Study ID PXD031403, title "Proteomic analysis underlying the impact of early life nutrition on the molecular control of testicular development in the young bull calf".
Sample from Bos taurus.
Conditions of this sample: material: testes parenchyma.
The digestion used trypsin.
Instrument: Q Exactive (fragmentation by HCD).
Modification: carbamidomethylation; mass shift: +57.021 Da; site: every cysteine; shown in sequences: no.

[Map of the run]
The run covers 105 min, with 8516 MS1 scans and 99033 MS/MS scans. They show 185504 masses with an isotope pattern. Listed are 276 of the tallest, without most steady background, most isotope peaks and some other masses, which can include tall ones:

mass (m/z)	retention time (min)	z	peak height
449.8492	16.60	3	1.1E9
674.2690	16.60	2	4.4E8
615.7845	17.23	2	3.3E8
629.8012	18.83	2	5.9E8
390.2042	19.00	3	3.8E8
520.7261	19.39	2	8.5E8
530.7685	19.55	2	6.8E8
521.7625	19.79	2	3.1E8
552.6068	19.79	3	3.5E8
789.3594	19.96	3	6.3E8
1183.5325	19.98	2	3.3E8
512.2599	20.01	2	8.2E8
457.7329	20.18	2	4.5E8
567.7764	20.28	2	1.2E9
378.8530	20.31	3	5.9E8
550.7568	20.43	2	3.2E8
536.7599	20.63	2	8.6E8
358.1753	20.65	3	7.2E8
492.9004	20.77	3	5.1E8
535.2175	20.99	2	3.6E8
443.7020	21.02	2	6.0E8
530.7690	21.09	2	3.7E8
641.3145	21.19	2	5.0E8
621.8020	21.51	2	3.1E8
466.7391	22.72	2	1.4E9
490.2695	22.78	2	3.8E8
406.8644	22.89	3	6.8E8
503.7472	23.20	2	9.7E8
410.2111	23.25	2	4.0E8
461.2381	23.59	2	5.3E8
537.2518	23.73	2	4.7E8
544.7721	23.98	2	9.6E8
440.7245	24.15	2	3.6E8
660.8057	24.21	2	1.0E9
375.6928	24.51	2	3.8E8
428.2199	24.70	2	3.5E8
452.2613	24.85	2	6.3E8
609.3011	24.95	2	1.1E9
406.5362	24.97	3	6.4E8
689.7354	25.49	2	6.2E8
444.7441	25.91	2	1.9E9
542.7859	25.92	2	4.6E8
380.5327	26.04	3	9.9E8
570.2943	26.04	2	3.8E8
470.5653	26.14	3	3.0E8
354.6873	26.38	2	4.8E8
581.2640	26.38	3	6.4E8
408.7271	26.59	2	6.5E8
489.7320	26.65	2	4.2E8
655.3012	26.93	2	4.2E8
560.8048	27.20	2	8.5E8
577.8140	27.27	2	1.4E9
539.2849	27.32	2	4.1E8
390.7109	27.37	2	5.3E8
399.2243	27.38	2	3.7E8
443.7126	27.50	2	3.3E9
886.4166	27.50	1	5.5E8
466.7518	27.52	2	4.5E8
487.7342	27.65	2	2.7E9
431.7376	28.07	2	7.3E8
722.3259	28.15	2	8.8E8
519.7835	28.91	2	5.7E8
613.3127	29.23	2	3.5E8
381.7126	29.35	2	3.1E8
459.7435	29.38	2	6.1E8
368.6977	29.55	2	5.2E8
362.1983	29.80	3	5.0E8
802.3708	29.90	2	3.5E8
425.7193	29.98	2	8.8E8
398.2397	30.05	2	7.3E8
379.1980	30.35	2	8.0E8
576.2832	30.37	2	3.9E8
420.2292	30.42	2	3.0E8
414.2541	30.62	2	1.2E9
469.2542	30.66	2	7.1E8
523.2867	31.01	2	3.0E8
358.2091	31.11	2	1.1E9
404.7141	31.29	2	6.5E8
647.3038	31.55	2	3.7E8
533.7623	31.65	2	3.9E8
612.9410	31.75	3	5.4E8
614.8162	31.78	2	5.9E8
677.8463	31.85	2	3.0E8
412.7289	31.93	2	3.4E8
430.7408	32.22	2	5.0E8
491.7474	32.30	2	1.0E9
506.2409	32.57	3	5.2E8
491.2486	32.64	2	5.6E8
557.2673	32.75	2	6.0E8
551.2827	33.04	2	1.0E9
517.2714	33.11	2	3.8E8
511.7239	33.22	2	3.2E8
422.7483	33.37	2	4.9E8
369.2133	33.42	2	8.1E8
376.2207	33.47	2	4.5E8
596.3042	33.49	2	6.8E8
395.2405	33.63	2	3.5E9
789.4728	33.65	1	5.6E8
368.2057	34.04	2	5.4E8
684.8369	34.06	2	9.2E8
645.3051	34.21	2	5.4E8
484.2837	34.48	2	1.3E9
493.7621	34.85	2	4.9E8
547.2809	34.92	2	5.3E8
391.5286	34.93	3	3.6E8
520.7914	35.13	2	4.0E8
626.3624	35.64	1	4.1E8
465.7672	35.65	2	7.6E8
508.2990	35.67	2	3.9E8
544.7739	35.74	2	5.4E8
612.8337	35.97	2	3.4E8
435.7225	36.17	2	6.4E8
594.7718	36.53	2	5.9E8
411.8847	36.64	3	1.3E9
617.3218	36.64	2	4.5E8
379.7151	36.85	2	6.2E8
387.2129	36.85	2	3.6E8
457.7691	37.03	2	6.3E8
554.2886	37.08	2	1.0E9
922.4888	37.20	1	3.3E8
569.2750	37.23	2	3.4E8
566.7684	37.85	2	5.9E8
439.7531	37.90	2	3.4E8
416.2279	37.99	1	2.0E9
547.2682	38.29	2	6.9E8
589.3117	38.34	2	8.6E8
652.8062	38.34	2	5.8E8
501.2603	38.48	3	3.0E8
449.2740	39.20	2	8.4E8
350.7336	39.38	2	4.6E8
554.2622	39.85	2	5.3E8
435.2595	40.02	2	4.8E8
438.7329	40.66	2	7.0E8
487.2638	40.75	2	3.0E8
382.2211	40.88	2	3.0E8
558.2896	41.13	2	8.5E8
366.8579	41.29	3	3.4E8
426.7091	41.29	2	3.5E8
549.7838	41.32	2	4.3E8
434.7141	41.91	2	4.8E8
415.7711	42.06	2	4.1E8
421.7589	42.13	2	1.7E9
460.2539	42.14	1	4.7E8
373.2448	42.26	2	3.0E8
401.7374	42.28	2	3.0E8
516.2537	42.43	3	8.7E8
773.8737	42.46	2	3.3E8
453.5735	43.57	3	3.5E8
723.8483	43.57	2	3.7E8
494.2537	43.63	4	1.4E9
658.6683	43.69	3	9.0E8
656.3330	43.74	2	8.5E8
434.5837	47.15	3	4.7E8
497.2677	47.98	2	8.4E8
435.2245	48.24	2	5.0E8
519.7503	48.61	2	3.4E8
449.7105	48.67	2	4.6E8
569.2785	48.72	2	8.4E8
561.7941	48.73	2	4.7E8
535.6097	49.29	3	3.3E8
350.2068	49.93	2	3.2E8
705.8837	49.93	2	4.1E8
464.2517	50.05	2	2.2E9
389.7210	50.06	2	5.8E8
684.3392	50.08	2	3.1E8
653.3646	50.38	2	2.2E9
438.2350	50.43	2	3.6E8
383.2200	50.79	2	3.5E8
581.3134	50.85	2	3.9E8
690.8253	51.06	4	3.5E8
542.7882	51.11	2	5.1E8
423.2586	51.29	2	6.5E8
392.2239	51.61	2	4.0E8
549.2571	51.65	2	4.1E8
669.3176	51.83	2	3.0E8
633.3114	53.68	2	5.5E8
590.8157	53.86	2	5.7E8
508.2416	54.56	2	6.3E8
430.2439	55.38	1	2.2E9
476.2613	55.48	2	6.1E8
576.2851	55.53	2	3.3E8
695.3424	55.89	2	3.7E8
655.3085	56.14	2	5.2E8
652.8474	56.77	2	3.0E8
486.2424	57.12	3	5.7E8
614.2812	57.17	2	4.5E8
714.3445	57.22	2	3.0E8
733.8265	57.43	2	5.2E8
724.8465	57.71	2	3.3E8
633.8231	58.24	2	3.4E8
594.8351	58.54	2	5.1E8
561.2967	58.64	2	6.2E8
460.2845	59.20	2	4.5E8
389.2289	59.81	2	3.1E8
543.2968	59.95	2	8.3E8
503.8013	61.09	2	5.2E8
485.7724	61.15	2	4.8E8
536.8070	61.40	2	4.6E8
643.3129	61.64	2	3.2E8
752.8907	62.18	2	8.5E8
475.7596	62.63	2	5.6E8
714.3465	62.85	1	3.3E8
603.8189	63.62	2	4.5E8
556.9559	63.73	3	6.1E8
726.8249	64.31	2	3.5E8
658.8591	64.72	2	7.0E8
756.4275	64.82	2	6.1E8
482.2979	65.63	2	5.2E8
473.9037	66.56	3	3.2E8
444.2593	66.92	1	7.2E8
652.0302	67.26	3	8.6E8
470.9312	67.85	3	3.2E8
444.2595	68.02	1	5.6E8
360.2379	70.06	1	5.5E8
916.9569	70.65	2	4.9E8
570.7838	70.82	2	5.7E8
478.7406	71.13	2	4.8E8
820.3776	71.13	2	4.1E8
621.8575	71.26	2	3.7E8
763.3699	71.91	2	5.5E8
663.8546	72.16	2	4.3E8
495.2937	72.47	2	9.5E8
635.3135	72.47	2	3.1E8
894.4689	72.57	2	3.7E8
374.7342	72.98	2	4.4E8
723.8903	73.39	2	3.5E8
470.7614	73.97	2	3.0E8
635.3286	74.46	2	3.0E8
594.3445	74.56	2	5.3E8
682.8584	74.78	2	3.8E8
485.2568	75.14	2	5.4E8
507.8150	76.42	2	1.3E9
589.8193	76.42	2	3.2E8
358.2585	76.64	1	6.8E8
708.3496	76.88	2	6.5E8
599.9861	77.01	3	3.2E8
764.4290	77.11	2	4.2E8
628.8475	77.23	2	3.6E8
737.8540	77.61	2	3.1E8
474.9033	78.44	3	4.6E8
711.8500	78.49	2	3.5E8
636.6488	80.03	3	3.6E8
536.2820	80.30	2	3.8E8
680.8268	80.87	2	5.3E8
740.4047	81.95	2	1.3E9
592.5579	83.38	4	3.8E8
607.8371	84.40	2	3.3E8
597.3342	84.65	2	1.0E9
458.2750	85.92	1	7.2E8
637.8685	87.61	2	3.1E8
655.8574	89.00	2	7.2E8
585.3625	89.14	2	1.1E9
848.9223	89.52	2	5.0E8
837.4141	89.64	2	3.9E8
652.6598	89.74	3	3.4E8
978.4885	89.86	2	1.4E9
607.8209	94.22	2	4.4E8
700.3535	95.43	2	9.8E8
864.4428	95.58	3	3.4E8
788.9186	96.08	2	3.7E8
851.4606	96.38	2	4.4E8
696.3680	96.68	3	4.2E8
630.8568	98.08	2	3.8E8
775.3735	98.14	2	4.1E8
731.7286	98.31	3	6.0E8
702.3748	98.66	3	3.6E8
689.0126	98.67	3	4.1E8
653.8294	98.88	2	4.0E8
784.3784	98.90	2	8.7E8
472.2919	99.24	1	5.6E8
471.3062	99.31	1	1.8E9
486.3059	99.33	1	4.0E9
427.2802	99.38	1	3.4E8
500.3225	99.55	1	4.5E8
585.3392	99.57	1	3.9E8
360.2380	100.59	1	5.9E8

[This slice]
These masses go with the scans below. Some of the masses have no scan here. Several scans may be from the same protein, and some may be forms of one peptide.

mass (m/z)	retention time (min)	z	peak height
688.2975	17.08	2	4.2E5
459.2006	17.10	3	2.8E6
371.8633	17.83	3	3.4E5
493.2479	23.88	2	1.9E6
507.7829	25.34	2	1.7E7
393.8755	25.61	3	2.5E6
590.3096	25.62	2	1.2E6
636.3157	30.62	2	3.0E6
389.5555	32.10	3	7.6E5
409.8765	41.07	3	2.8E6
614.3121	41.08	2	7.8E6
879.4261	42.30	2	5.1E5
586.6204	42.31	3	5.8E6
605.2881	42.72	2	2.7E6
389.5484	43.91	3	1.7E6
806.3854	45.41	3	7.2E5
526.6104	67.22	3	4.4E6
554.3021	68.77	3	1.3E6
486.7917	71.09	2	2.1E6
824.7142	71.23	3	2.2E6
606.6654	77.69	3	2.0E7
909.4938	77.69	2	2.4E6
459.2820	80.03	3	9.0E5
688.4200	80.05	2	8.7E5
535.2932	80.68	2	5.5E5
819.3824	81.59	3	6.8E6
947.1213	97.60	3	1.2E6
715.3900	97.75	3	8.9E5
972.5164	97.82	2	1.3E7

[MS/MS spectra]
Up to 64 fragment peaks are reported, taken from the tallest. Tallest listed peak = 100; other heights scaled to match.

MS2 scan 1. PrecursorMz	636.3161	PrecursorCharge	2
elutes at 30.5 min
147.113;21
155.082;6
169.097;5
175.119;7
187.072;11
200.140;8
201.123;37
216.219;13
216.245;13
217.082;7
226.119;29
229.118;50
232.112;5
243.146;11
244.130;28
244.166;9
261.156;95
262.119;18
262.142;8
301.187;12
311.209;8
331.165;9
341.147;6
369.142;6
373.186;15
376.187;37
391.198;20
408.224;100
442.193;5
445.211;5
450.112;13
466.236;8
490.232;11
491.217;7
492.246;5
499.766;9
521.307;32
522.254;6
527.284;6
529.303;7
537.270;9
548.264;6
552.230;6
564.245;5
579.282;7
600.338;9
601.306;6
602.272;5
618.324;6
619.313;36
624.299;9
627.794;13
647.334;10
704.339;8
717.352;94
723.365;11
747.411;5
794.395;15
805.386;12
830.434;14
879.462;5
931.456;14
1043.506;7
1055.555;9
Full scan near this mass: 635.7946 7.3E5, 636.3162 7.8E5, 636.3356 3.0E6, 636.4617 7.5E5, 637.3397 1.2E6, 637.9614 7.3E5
Ions assigned: 717.352 y6+, 830.434 y7+, 1055.555 y10+, 537.270 b6-H2O+, 499.766 y9++, 217.082 b2+, 442.193 b5+, 492.246 y4+
Best match: SEGPALPQSERT (highly likely, 90%)
Source protein: Interleukin-15 receptor subunit alpha (IL15RA, A0AAA9T5E2)

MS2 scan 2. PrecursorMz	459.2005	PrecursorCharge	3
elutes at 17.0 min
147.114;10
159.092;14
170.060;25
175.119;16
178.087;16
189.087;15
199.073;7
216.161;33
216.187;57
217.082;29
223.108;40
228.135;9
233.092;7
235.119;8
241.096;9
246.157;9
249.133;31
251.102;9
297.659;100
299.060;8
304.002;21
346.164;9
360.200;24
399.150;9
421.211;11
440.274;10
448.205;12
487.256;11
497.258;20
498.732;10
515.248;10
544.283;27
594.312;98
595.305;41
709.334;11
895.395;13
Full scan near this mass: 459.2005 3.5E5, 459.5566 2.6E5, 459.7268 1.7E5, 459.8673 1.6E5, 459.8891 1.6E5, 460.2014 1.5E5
Ions assigned: 297.659 y5++, 594.312 y5+, 223.108 a2+, 249.133 y4++, 217.082 int. SE, 360.200 y3+, 497.258 y4+, 175.119 y1+, 189.087 int. SE-CO, 895.395 y8+, 448.205 y8++, 709.334 y6+, 498.732 y9++, 346.164 y6-H2O++, 246.157 y2+, 399.150 int. DADP, 251.102 b2+, 235.119 int. PH, 233.092 b2-H2O+, 199.073 int. SE-H2O
Best match: YSETDADPHNAR (almost certain, 99%)
Source protein: Stearoyl-CoA desaturase 5 (SCD5, Q2KIA4)

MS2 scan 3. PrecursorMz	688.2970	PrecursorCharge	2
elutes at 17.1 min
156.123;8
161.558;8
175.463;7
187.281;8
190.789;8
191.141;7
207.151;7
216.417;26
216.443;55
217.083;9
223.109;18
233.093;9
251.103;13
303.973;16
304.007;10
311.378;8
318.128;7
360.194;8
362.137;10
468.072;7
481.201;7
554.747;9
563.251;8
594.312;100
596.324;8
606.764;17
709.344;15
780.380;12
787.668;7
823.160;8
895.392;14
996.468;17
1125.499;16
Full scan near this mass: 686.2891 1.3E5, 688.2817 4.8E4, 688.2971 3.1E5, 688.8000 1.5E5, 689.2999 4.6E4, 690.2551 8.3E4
The same neutral mass as scan 2, in a different charge state and at about the same time. The peaks in common include scan 2's b2+, y3+, y5+, y6+ and y8+.
Ions assigned: 594.312 y5+, 223.109 a2+, 606.764 y11++, 996.468 y9+, 1125.499 y10+, 709.344 y6+, 895.392 y8+, 251.103 b2+, 780.380 y7+, 362.137 b3-H2O+, 233.093 b2-H2O+, 554.747 y10-NH3++, 217.083 int. SE, 360.194 y3+, 563.251 y10++, 481.201 b4+, 318.128 int. SET
Best match: YSETDADPHNAR (almost certain, 99%)
Source protein: Stearoyl-CoA desaturase 5 (SCD5, Q2KIA4)

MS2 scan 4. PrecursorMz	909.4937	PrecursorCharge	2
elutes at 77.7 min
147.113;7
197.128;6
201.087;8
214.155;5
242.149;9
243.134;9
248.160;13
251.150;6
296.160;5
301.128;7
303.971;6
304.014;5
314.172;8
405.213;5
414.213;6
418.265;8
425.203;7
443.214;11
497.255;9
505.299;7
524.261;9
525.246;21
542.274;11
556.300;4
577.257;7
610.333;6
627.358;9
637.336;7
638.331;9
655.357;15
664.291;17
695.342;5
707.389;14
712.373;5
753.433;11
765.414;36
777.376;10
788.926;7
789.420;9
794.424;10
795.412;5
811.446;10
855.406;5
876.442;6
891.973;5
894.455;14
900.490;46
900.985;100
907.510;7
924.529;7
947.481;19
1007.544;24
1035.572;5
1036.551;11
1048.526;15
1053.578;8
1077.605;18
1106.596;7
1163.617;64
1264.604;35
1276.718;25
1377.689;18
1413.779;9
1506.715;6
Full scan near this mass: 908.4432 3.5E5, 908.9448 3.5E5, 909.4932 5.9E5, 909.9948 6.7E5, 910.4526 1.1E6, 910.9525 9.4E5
Ions assigned: 900.985 precursor-NH3++, 1163.617 y11+, 900.490 precursor-H2O++, 765.414 y7+, 1276.718 y12+, 1007.544 y9+, 525.246 b4-NH3+, 655.357 b5+, 894.455 y8+, 707.389 y13++, 248.160 y2+, 1036.551 b9-NH3+, 542.274 b4+, 794.424 b7-NH3+, 811.446 b7+, 638.331 b5-NH3+, 627.358 a5+, 789.420 y14++ M+1, 242.149 b2+, 524.261 b4-H2O+, 243.134 int. IE, 1413.779 y13+, 418.265 y4+, 1053.578 b9+, 907.510 b8-NH3+, 1106.596 y10+, 505.299 y5+, 788.926 y14++, 301.128 int. YH, 924.529 b8+, 147.113 y1+, 876.442 y8-H2O+, 251.150 int. HL, 414.213 int. LYH, 405.213 b3+, 712.373 b6+, 214.155 a2+, 1035.572 b9-H2O+
Best match: QLYHLGVIEPYSGLTK (almost certain, 99%)
Source protein: ATP-dependent RNA helicase A (DHX9, Q28141)
Likely co-fragmented peptide: EALELTDTGLLSGSEER (2+), giving 201.087 b2+, 314.172 b3+, 443.214 b4+, 556.300 b5+, 577.257 y5+, 664.291 y6+, 777.376 y7+, 947.481 y9+, 1048.526 y10+, 1264.604 y12+, 1377.689 y13+

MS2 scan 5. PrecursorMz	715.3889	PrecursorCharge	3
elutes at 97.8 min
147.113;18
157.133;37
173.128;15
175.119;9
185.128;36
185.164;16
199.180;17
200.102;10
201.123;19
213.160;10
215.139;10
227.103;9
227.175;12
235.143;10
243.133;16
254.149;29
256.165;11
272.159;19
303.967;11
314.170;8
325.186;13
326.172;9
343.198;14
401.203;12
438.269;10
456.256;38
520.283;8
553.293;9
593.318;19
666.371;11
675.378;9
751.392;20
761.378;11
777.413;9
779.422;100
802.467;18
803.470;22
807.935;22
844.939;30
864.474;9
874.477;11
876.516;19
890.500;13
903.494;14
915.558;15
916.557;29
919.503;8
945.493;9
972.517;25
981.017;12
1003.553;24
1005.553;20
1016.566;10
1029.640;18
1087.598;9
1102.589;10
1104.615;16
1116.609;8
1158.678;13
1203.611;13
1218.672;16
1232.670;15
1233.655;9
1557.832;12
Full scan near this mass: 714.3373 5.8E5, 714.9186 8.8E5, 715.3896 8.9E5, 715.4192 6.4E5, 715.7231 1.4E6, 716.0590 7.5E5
Ions assigned: 779.422 y14++, 456.256 y4+, 157.133 a2+, 185.128 b2+, 844.939 b16++, 254.149 int. LAS-H2O, 1005.553 y9+, 272.159 int. LAS, 593.318 y5+, 201.123 int. SL, 876.516 y8+, 802.467 y7-NH3+, 199.180 int. LL-CO, 1104.615 y10+, 173.128 int. SL-CO, 1232.670 y11+, 343.198 b4+, 325.186 b4-H2O+, 227.175 int. LL, 1557.832 y14+, 666.371 y12++, 256.165 b3+, 438.269 b5-H2O+, 175.119 y1+, 227.103 int. PE, 1087.598 y10-NH3+, 326.172 int. PEV
Best match: ALASLMPEVQVEGLLHPSPR (almost certain, 99%)
Source protein: Single-strand selective monofunctional uracil DNA glycosylase (SMUG1, Q59I47)

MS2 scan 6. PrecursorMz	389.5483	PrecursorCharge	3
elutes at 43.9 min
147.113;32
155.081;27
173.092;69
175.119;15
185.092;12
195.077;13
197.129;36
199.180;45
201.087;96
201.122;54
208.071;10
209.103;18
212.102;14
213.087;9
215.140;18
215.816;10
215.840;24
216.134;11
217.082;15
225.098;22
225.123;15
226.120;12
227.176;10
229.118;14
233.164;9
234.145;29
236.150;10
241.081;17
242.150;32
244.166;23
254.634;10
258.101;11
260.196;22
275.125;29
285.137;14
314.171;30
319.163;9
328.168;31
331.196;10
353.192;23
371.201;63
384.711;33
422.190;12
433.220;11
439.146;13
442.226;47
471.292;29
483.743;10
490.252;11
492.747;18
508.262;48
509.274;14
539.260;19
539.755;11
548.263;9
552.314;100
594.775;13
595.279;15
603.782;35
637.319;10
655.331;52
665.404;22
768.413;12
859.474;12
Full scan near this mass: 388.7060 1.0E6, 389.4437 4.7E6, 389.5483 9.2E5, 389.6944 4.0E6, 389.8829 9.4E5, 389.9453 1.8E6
Ions assigned: 147.113 y1+, 471.292 y4+, 260.196 y2+, 859.474 y7+, 490.252 y8-NH3++, 236.150 y4++
Best match: VAHWTTPNLK (highly likely, 90%)
Source protein: Interleukin-15 receptor subunit alpha (IL15RA, A0AAA9T5E2)
Likely co-fragmented peptide: AELQETDLFHHSK (4+), giving 201.087 b2+, 234.145 y2+, 314.171 b3+, 371.201 y3+, 442.226 b4+, 508.262 y4+, 655.331 y5+, 768.413 y6+

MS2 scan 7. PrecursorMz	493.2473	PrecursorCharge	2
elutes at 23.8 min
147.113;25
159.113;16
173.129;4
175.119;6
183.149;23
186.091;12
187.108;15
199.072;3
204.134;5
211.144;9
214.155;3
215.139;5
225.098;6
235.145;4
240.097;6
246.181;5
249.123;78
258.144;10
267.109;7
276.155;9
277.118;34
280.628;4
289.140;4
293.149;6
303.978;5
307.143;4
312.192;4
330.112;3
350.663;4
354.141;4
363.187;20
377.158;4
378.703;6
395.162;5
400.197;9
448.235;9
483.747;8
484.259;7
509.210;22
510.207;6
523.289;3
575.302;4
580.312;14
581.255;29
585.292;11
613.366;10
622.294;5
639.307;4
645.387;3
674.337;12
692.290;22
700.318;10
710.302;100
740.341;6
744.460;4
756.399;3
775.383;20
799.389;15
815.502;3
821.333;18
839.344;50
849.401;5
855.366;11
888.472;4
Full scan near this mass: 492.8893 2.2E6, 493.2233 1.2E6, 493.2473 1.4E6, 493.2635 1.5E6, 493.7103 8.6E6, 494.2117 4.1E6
Ions assigned: 159.113 a2+, 187.108 b2+, 799.389 y7+, 585.292 y5+, 700.318 y6+, 400.197 y7++, 448.235 y4+, 740.341 b7+, 175.119 y1+, 293.149 y5++, 350.663 y6++
Best match: SVVDHMAAR (highly likely, 90%)
Source protein: NFATC2-interacting protein (NFATC2IP, F6QF17)

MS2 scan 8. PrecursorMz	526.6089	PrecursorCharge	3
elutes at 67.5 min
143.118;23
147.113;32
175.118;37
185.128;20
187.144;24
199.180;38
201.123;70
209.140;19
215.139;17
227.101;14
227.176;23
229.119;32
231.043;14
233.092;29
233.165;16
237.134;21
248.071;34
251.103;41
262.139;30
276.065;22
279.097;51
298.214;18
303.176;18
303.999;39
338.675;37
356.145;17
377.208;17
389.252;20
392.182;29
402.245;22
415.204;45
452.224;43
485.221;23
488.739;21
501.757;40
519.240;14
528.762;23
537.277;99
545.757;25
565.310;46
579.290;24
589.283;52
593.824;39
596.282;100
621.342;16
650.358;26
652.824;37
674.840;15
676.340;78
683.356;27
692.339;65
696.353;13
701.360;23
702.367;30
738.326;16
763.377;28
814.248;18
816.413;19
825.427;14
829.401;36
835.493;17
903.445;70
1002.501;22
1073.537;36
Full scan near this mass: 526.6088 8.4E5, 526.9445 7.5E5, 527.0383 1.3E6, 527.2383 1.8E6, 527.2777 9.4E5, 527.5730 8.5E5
Ions assigned: 537.277 y10++, 903.445 y8+, 279.097 b2+, 565.310 y5+, 452.224 y8++, 251.103 a2+, 501.757 y9++, 593.824 y11++, 175.118 y1+, 1073.537 y10+, 702.367 y6+, 392.182 b3+, 650.358 y12++, 528.762 y10-NH3++, 1002.501 y9+, 402.245 y4+, 816.413 y7+, 298.214 int. LIA
Best match: YDLIAVSNHYGGLR (almost certain, 99%)
Source protein: Ubiquitin carboxyl-terminal hydrolase (USP11, F6RW79)

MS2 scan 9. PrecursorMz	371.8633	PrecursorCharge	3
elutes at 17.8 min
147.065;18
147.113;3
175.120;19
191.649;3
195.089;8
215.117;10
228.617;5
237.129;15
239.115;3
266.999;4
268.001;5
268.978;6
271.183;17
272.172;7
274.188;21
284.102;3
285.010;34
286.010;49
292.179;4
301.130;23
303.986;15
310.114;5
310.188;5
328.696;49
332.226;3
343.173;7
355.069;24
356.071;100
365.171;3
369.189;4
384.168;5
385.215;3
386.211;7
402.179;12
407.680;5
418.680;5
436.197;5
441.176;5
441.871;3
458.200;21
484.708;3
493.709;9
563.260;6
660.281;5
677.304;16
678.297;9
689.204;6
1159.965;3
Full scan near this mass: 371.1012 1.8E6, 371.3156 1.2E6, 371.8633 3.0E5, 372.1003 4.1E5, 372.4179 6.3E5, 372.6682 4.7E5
Ions assigned: 328.696 y5++, 458.200 b4+, 175.120 y1+, 271.183 y4++, 386.211 y6++, 343.173 b3+, 272.172 y2+, 441.176 b4-NH3+, 365.171 b6++
Best match: RADDDRIPR (almost certain, 99%)
Source protein: Eukaryotic translation initiation factor 3 subunit A (EIF3A, E1B7R4)

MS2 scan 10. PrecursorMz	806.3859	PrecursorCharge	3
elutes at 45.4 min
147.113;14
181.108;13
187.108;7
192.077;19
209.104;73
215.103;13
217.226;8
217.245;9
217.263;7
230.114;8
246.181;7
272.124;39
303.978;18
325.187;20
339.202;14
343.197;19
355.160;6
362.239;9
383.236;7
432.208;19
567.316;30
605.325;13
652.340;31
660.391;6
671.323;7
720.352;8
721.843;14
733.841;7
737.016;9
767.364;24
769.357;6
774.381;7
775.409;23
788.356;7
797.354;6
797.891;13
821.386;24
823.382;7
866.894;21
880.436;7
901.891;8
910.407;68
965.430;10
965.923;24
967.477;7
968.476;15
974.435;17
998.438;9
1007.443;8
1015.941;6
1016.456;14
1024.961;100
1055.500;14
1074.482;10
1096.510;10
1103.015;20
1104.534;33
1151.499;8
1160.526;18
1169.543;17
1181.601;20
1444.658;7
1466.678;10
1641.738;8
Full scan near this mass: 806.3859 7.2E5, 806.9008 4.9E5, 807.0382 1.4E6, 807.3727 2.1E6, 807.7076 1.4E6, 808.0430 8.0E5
Ions assigned: 209.104 b2+, 272.124 int. PSS, 1104.534 y21++, 652.340 y6+, 567.316 int. PLQLD, 767.364 y7+, 821.386 y16++, 775.409 b7+, 968.476 y9+ M+1, 147.113 y1+, 339.202 int. PLQ, 181.108 a2+, 1641.738 y16+, 383.236 y3+, 880.436 y8+, 246.181 y2+, 967.477 y9+, 660.391 b6+
Best match: AHPLQLDPSSDSSNSIDGPDHVK with an M+1 precursor (highly likely, 90%)
Source protein: Trafficking protein particle complex subunit 8 (TRAPPC8, A0A3Q1N5L8)

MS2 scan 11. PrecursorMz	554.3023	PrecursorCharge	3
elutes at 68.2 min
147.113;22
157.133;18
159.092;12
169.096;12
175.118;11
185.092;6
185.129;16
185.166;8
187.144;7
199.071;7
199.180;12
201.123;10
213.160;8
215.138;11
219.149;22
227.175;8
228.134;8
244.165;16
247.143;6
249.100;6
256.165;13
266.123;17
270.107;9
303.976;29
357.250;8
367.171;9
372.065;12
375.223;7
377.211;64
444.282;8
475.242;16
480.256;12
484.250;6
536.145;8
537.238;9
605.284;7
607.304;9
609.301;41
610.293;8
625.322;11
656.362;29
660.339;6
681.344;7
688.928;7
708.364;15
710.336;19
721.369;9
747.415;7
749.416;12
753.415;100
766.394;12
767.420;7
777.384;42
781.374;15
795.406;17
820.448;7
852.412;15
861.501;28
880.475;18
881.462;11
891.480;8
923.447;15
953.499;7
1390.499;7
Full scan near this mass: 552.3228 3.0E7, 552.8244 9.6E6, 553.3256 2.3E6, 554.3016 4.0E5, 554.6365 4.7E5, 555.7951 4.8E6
Ions assigned: 753.415 y7+, 377.211 y7++, 777.384 b7-H2O+, 609.301 b5+, 656.362 y6+, 147.113 y1+, 266.123 b2+, 795.406 b7+, 708.364 b6+, 480.256 b4+, 215.138 int. TL, 201.123 int. SL, 367.171 b3+, 444.282 y4+, 357.250 y3+, 187.144 int. TL-CO, 185.092 int. SP, 249.100 b2-NH3+
Best match: HQTLEVSLPPDSPLK (almost certain, 99%)
Source protein: NFATC2-interacting protein (NFATC2IP, F6QF17)

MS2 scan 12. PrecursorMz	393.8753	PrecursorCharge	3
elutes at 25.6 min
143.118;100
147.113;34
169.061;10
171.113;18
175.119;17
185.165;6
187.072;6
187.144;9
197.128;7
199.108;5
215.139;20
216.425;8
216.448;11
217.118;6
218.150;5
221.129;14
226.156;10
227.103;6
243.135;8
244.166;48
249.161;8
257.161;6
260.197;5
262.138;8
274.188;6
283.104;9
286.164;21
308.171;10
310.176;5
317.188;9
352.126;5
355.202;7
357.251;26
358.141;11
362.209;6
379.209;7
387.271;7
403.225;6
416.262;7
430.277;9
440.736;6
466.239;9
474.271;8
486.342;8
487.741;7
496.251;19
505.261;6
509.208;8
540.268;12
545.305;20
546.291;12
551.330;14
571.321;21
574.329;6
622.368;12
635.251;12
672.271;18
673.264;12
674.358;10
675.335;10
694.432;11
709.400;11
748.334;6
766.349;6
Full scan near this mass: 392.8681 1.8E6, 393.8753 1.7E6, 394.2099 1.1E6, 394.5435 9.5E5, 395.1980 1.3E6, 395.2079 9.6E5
Ions assigned: 143.118 a2+, 244.166 y2+, 147.113 y1+, 357.251 y3+, 496.251 y10-H2O++, 171.113 b2+, 551.330 y5+, 622.368 y6+, 709.400 y7+, 226.156 y2-H2O+, 308.171 int. GHL, 379.209 int. AGHL, 355.202 y7++, 440.736 y9++, 505.261 y10++
Best match: GIEGNSAGHLPK (almost certain, 99%)
Source protein: Zinc finger C2HC domain-containing protein 1A (ZC2HC1A, A4FUE7)

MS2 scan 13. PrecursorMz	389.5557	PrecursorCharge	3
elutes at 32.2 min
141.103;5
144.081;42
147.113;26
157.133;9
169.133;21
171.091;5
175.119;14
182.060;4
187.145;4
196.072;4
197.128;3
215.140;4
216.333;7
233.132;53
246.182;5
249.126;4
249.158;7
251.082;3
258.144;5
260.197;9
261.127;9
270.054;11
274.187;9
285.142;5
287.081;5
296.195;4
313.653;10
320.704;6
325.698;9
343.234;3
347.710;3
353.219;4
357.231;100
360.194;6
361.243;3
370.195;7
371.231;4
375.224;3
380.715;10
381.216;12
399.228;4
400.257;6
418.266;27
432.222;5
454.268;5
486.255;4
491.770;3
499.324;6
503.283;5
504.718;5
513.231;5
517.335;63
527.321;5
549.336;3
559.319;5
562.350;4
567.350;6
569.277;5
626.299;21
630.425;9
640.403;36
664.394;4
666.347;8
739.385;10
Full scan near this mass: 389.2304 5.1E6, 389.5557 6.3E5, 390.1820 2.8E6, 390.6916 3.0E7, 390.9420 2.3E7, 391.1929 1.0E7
Ions assigned: 147.113 y1+, 157.133 a2+, 246.182 y2+, 399.228 y7++, 491.770 y9++
Best match: ALANHSDLVVK (highly likely, 90%)
Source protein: Armadillo repeat containing X-linked 1 (ARMCX1, Q17QN5)
Likely co-fragmented peptide: M(ox)IVGTLK (2+), giving 260.197 y2+, 261.127 b2+, 360.194 b3+, 361.243 y3+, 418.266 y4+, 517.335 y5+

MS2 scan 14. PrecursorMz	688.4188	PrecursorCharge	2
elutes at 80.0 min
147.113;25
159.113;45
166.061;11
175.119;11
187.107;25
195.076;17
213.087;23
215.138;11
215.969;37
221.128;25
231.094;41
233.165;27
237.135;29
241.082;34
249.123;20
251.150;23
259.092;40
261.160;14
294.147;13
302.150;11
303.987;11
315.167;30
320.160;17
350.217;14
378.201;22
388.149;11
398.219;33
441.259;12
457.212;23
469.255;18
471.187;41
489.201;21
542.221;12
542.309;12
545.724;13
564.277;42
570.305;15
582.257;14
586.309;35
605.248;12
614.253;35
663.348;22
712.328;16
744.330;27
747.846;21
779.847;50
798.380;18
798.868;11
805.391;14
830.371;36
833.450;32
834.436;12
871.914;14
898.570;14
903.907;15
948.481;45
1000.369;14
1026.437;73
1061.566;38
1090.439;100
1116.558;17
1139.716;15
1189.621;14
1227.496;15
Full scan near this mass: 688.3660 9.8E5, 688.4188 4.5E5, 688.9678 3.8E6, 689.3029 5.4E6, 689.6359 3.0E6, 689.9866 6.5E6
Ions assigned: 237.135 b2+, 147.113 y1+, 1139.716 y10+, 350.217 b3+, 898.570 y8+
Best match: VHIQPIITDLVK (highly likely, 85%); else another sequence or form (less likely, 15%)
Source protein: Methyltransferase HEMK2 (N6AMT1, A0A3Q1M4E1)
Likely co-fragmented peptide: SVQLDGLVWGSSK (2+), giving 187.107 b2+, 315.167 b3+, 378.201 y4+, 564.277 y5+, 663.348 y6+, 833.450 y8+, 948.481 y9+, 1061.566 y10+, 1189.621 y11+

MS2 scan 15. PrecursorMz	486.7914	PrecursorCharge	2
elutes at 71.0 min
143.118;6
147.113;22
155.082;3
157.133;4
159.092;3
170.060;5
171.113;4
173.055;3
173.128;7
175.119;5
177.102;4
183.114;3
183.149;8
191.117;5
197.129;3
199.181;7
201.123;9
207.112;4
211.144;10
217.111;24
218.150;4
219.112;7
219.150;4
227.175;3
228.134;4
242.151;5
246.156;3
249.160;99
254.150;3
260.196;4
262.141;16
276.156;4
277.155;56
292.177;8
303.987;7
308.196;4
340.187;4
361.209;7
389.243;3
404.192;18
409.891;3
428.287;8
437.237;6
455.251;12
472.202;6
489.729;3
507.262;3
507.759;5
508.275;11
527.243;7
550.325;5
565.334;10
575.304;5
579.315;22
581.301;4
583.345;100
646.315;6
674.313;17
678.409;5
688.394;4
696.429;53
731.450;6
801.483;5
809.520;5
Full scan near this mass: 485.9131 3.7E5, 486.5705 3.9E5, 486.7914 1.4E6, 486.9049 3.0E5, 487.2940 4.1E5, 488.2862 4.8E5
Ions assigned: 583.345 y5+, 249.160 a2+, 277.155 b2+, 696.429 y6+, 147.113 y1+, 211.144 int. LP, 565.334 y5-H2O+, 292.177 y5++, 183.149 int. LP-CO, 199.181 int. LL-CO, 437.237 int. PPLE, 809.520 y7+, 308.196 int. LPP, 340.187 int. PLE, 276.156 y2+, 227.175 int. LL, 389.243 y3+
Best match: YLLPPLEK (almost certain, 99%)
Source protein: Caspase activity and apoptosis inhibitor 1 (CAAP1, Q2T9W9)

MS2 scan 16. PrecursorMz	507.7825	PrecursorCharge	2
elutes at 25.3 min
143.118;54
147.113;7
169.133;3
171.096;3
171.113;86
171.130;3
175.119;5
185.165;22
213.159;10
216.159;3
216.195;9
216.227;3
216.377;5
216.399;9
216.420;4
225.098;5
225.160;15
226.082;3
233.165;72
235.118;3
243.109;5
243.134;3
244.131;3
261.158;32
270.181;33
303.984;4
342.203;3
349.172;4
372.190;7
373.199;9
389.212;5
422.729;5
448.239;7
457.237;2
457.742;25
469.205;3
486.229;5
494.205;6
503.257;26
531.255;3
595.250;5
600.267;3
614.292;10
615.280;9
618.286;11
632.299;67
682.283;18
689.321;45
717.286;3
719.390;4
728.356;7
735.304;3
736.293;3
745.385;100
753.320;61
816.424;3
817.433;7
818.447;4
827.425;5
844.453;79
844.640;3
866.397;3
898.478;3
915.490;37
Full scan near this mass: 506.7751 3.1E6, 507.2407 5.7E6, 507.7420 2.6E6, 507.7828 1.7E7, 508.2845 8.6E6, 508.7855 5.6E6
Ions assigned: 745.385 y6+, 171.113 b2+, 844.453 y7+, 632.299 y5+, 143.118 a2+, 915.490 y8+, 270.181 b3+, 261.158 y2+, 503.257 y4+, 185.165 int. VL-CO, 614.292 y5-H2O+, 213.159 int. VL, 615.280 y5-NH3+, 373.199 y6++, 728.356 y6-NH3+, 147.113 y1+, 372.190 y3-NH3+, 827.425 y7-NH3+, 243.109 int. NQ, 422.729 y7++, 389.212 y3+, 486.229 y4-NH3+, 342.203 int. VLE, 244.131 y2-NH3+, 243.134 int. LE
Best match: VAVLENQNK (almost certain, 99%)
Source protein: Cyclic AMP-responsive element-binding protein 1 (CREB1, P27925) (or a close relative)
Likely co-fragmented peptide: FIASTGM(ox)DR (2+), giving 175.119 y1+, 494.205 y4+, 595.250 y5+, 682.283 y6+, 753.320 y7+

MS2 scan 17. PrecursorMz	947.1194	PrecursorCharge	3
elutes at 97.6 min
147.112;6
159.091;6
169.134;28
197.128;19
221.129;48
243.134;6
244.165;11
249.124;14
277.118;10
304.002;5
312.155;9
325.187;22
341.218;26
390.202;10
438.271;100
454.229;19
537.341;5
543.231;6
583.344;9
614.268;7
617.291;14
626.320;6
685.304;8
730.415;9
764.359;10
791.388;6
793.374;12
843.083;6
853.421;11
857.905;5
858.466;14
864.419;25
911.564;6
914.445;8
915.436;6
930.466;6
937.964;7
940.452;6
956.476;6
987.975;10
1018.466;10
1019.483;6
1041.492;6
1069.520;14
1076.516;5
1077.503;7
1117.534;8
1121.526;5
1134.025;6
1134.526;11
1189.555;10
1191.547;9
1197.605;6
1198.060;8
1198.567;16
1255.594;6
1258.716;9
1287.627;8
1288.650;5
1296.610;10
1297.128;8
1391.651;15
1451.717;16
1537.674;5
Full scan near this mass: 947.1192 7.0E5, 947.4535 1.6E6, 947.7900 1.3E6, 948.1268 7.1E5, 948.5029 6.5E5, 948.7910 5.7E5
Ions assigned: 438.271 y4+, 221.129 a2+, 341.218 y3+, 864.419 y21+++, 325.187 int. PVQ, 454.229 int. PVQE, 1198.567 y19++ M+1, 1069.520 y17++, 249.124 b2+, 617.291 int. PVQEY, 793.374 y13++, 1134.526 y18++ M+1, 244.165 y2+, 987.975 y16++, 1189.555 y19-NH3++, 390.202 int. FLE, 764.359 int. PVQEYF, 1198.060 y19++, 914.445 y15++, 1197.605 y10+, 1134.025 y18++, 147.112 y1+, 857.905 y14++, 537.341 y5+
Best match: TFPVQEYFLEDCIQM(ox)THFVPPPK (almost certain, 99%)
Source protein: ATP-dependent RNA helicase A (DHX9, Q28141)

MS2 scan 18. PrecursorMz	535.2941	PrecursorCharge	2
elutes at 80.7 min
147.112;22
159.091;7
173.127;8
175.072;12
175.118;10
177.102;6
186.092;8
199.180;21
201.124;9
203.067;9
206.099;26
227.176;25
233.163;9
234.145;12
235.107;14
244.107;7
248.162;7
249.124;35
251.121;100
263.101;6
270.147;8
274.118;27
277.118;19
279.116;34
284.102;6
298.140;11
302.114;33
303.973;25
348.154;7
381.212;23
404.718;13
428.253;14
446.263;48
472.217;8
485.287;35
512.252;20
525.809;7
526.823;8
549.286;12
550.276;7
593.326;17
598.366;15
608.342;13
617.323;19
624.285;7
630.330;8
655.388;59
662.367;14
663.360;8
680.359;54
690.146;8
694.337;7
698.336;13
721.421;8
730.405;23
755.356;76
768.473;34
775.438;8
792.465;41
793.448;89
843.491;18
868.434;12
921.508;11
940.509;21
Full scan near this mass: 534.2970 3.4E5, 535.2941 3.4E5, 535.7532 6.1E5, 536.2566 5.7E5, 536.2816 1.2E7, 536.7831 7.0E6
Ions assigned: 655.388 y7+, 485.287 y5+, 768.473 y8+, 302.114 b2+, 274.118 a2+, 598.366 y6+, 175.118 y1+, 472.217 b4+, 159.091 imm. W, 284.102 b2-H2O+
Best match: DWLGLGGPVR (almost certain, 99%)
Source protein: Single-strand selective monofunctional uracil DNA glycosylase (SMUG1, Q59I47)
Likely co-fragmented peptide: MFLSFPTTK (2+), giving 147.112 y1+, 248.162 y2+, 279.116 b2+, 446.263 y4+, 593.326 y5+, 680.359 y6+, 793.448 y7+, 940.509 y8+

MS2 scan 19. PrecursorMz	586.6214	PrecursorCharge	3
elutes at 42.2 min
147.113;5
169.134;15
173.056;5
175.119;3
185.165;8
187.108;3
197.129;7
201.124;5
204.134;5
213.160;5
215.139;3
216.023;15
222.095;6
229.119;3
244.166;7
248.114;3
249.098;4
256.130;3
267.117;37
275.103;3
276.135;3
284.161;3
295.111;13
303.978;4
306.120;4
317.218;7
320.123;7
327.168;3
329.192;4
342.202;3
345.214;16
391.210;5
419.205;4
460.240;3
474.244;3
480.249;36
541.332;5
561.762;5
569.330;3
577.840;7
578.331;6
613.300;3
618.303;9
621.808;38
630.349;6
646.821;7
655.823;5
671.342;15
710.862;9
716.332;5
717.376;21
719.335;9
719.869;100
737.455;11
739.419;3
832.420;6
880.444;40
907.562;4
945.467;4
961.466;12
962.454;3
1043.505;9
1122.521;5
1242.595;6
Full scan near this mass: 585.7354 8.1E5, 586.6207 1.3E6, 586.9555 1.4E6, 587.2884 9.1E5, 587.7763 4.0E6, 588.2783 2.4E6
Ions assigned: 719.869 y13++, 621.808 y11++, 480.249 y13+++, 671.342 y12++, 710.862 y13-H2O++, 320.123 b3+, 317.218 y3+, 147.113 y1+, 204.134 y2+, 173.056 b2+, 284.161 int. PVS, 613.300 y11-NH3++, 187.108 y2-NH3+, 739.419 y6+
Best match: DGFPVSSEAERHELGK (almost certain, 99%)
Source protein: Endoplasmic reticulum-Golgi intermediate compartment protein 3 (ERGIC3, Q5EAE0)

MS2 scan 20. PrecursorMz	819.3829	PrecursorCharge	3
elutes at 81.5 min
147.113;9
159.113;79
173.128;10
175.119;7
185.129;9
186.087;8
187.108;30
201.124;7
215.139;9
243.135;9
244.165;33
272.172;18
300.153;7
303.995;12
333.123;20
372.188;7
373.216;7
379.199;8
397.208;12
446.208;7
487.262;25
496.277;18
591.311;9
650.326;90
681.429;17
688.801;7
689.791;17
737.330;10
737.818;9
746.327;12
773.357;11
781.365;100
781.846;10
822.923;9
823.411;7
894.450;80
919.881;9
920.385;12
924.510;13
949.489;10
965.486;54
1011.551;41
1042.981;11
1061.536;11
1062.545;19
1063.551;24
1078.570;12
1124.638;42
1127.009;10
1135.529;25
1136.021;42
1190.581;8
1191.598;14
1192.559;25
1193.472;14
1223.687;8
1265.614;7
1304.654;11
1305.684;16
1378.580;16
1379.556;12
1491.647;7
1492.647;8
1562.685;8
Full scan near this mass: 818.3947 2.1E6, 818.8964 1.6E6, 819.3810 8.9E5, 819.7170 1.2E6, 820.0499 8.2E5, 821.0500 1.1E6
Ions assigned: 781.365 y6+, 650.326 y5+, 894.450 y7+, 159.113 a2+, 965.486 y8+, 187.108 b2+, 487.262 y4+, 272.172 y2+, 689.791 b13++, 1078.570 y9+, 746.327 b14++, 1061.536 y9-NH3+, 1042.981 y18++, 1127.009 y20-NH3++, 781.846 b15++, 737.330 b14-H2O++, 185.129 int. LA, 737.818 b14-NH3++, 1562.685 b15+, 186.087 int. GQ, 1492.647 b14+ M+1, 1190.581 y10-NH3+, 373.216 y3+, 300.153 int. GEL, 372.188 b4+, 1491.647 b14+, 175.119 y1+
Best match: SVGQYDNHGSFGELALMYNTPR (almost certain, 99%)
Source protein: cAMP-dependent protein kinase type II-alpha regulatory subunit (PRKAR2A, P00515)
Likely co-fragmented peptide: ELATVLSDQPGLLGPK (2+), giving 147.113 y1+, 243.135 b2+, 244.165 y2+, 681.429 y7+, 924.510 y9+, 1011.551 y10+, 1124.638 y11+

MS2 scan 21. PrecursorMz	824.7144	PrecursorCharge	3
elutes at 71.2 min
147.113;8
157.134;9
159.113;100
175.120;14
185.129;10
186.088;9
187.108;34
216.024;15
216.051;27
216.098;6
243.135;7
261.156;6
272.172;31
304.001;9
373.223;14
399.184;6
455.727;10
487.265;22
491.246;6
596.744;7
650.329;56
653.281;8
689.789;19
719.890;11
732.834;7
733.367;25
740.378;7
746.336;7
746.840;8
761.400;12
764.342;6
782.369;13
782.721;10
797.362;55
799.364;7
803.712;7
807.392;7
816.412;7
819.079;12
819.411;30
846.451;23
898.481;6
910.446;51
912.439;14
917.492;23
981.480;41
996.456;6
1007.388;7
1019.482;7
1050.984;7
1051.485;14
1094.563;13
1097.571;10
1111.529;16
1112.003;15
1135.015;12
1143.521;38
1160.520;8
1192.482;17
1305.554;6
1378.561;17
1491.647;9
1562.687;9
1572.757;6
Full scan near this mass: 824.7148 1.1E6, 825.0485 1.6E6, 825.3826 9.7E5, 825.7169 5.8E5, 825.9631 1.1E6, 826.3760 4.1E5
Relative to scan 20, this peptide measures about 15.99 Da heavier. Shared peaks include that scan's b14+, b14++, b15+, y1+, y2+, y3+, y4+ and y5+. Shifted by that mass, divided by the ion's charge: that scan's y6+ to 797.362, y7+ to 910.446, y8+ to 981.480, y9+ to 1094.563, y18++ to 1050.984.
Ions assigned: 159.113 a2+, 650.329 y5+, 797.362 y6+, 910.446 y7+, 981.480 y8+, 1143.521 y20++, 187.108 b2+, 272.172 y2+, 733.367 y6-CH4SO+, 846.451 y7-CH4SO+, 487.265 y4+, 689.789 b13++, 1192.482 b11+, 1378.561 b13+, 373.223 y3+, 1051.485 y18++ M+1, 175.120 y1+, 1094.563 y9+, 1135.015 y20-NH3++, 455.727 y7++, 185.129 int. LA, 1562.687 b15+, 1491.647 b14+, 157.134 int. LA-CO, 186.088 int. GQ, 746.840 b14++ M+1, 1050.984 y18++, 596.744 b11++, 746.336 b14++, 243.135 int. EL, 399.184 y6++, 491.246 y8++, 216.098 int. NT
Best match: SVGQYDNHGSFGELALM(ox)YNTPR (almost certain, 99%)
Source protein: cAMP-dependent protein kinase type II-alpha regulatory subunit (PRKAR2A, P00515)

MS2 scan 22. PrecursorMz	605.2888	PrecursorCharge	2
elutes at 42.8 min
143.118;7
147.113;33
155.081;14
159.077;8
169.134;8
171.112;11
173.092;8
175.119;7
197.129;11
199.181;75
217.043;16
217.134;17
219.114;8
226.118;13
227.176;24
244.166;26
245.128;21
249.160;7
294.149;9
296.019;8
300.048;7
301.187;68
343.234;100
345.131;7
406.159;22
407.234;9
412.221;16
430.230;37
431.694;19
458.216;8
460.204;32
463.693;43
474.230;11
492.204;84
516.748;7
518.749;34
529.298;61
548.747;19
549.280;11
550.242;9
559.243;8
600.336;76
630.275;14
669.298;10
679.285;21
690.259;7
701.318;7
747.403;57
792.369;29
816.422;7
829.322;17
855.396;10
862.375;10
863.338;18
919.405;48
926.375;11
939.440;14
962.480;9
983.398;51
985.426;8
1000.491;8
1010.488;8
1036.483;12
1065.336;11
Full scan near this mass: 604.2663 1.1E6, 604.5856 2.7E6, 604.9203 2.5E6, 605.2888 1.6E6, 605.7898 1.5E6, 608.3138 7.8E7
Ions assigned: 343.234 y3-CH4SO+, 492.204 y8++, 199.181 a2+, 983.398 y8+, 919.405 y8-CH4SO+, 463.693 y7++, 147.113 y1+, 460.204 y8-CH4SO++, 227.176 b2+, 406.159 y6-H2O++, 431.694 y7-CH4SO++, 548.747 y9++, 829.322 y6+, 926.375 y7+, 669.298 y5+, 862.375 y7-CH4SO+, 294.149 y2+, 407.234 y3+, 516.748 y9-CH4SO++
Best match: LLGPCM(ox)DIM(ox)K (almost certain, 99%)
Source protein: cAMP-dependent protein kinase type II-alpha regulatory subunit (PRKAR2A, P00515)

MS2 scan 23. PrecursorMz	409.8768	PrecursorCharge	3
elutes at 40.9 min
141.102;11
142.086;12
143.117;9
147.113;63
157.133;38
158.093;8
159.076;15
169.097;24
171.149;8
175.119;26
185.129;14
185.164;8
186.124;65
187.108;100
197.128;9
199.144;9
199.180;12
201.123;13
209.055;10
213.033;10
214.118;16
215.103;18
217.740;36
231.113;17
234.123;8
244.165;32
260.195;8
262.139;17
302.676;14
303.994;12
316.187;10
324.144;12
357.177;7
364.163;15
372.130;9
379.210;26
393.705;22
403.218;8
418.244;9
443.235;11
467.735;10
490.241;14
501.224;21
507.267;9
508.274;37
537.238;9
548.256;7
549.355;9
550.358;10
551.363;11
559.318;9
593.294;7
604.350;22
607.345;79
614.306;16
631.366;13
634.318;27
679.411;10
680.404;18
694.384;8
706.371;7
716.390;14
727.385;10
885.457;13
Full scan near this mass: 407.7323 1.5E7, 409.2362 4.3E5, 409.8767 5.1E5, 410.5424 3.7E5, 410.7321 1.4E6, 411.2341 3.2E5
Ions assigned: 187.108 a2+, 147.113 y1+, 501.224 b6+, 215.103 b2+, 614.306 b7+, 364.163 y3+, 885.457 y8+, 443.235 y8++, 727.385 b8+, 507.267 y10++
Best match: DVGAGTLLHGCK (almost certain, 99%)
Source protein: Cytosolic non-specific dipeptidase (CNDP2, Q3ZC84)

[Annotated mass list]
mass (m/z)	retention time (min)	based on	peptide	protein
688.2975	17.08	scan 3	YSETDADPHNAR	SCD5
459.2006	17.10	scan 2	YSETDADPHNAR	SCD5
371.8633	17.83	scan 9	RADDDRIPR	EIF3A
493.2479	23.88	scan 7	SVVDHMAAR	NFATC2IP
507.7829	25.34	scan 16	VAVLENQNK	CREB1 (or a close relative)
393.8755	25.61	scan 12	GIEGNSAGHLPK	ZC2HC1A
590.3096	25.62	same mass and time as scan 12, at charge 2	GIEGNSAGHLPK	ZC2HC1A
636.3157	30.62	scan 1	SEGPALPQSERT	IL15RA
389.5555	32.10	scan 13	ALANHSDLVVK	ARMCX1
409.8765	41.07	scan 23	DVGAGTLLHGCK	CNDP2
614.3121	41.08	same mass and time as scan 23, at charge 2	DVGAGTLLHGCK	CNDP2
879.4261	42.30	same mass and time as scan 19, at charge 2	DGFPVSSEAERHELGK	ERGIC3
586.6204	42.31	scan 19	DGFPVSSEAERHELGK	ERGIC3
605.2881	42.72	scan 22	LLGPCM(ox)DIM(ox)K	PRKAR2A
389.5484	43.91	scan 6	VAHWTTPNLK	IL15RA
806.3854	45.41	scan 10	AHPLQLDPSSDSSNSIDGPDHVK with an M+1 precursor	TRAPPC8
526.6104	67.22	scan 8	YDLIAVSNHYGGLR	USP11
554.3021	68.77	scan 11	HQTLEVSLPPDSPLK	NFATC2IP
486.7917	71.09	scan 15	YLLPPLEK	CAAP1
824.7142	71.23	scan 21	SVGQYDNHGSFGELALM(ox)YNTPR	PRKAR2A
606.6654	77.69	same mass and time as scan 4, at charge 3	QLYHLGVIEPYSGLTK	DHX9
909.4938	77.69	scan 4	QLYHLGVIEPYSGLTK	DHX9
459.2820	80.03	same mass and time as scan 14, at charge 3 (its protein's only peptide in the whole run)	VHIQPIITDLVK	N6AMT1 (rests on one peptide)
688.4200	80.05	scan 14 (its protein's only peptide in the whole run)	VHIQPIITDLVK	N6AMT1 (rests on one peptide)
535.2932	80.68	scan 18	DWLGLGGPVR	SMUG1
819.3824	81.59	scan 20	SVGQYDNHGSFGELALMYNTPR	PRKAR2A
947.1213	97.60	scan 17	TFPVQEYFLEDCIQM(ox)THFVPPPK	DHX9
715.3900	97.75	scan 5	ALASLMPEVQVEGLLHPSPR	SMUG1
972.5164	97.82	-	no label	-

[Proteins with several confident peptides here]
- Scans 1 and 6: 2 peptides of Interleukin-15 receptor subunit alpha (IL15RA, A0AAA9T5E2). These scans cover residues 141-150 and 332-343 of its 343 residues.
- Scans 4 and 17: 2 peptides of ATP-dependent RNA helicase A (DHX9, Q28141). These scans cover residues 246-261 and 564-586 of its 1287 residues.
- Scans 5 and 18: 2 peptides of Single-strand selective monofunctional uracil DNA glycosylase (SMUG1, Q59I47). These scans cover residues 108-117 and 226-245 of its 272 residues.
- Scans 7 and 11: 2 peptides of NFATC2-interacting protein (NFATC2IP, F6QF17). These scans cover residues 286-294 and 356-370 of its 424 residues.
- Scans 20, 21 and 22: 2 peptides of cAMP-dependent protein kinase type II-alpha regulatory subunit (PRKAR2A, P00515). These scans cover residues 193-214 and 367-376 of its 401 residues.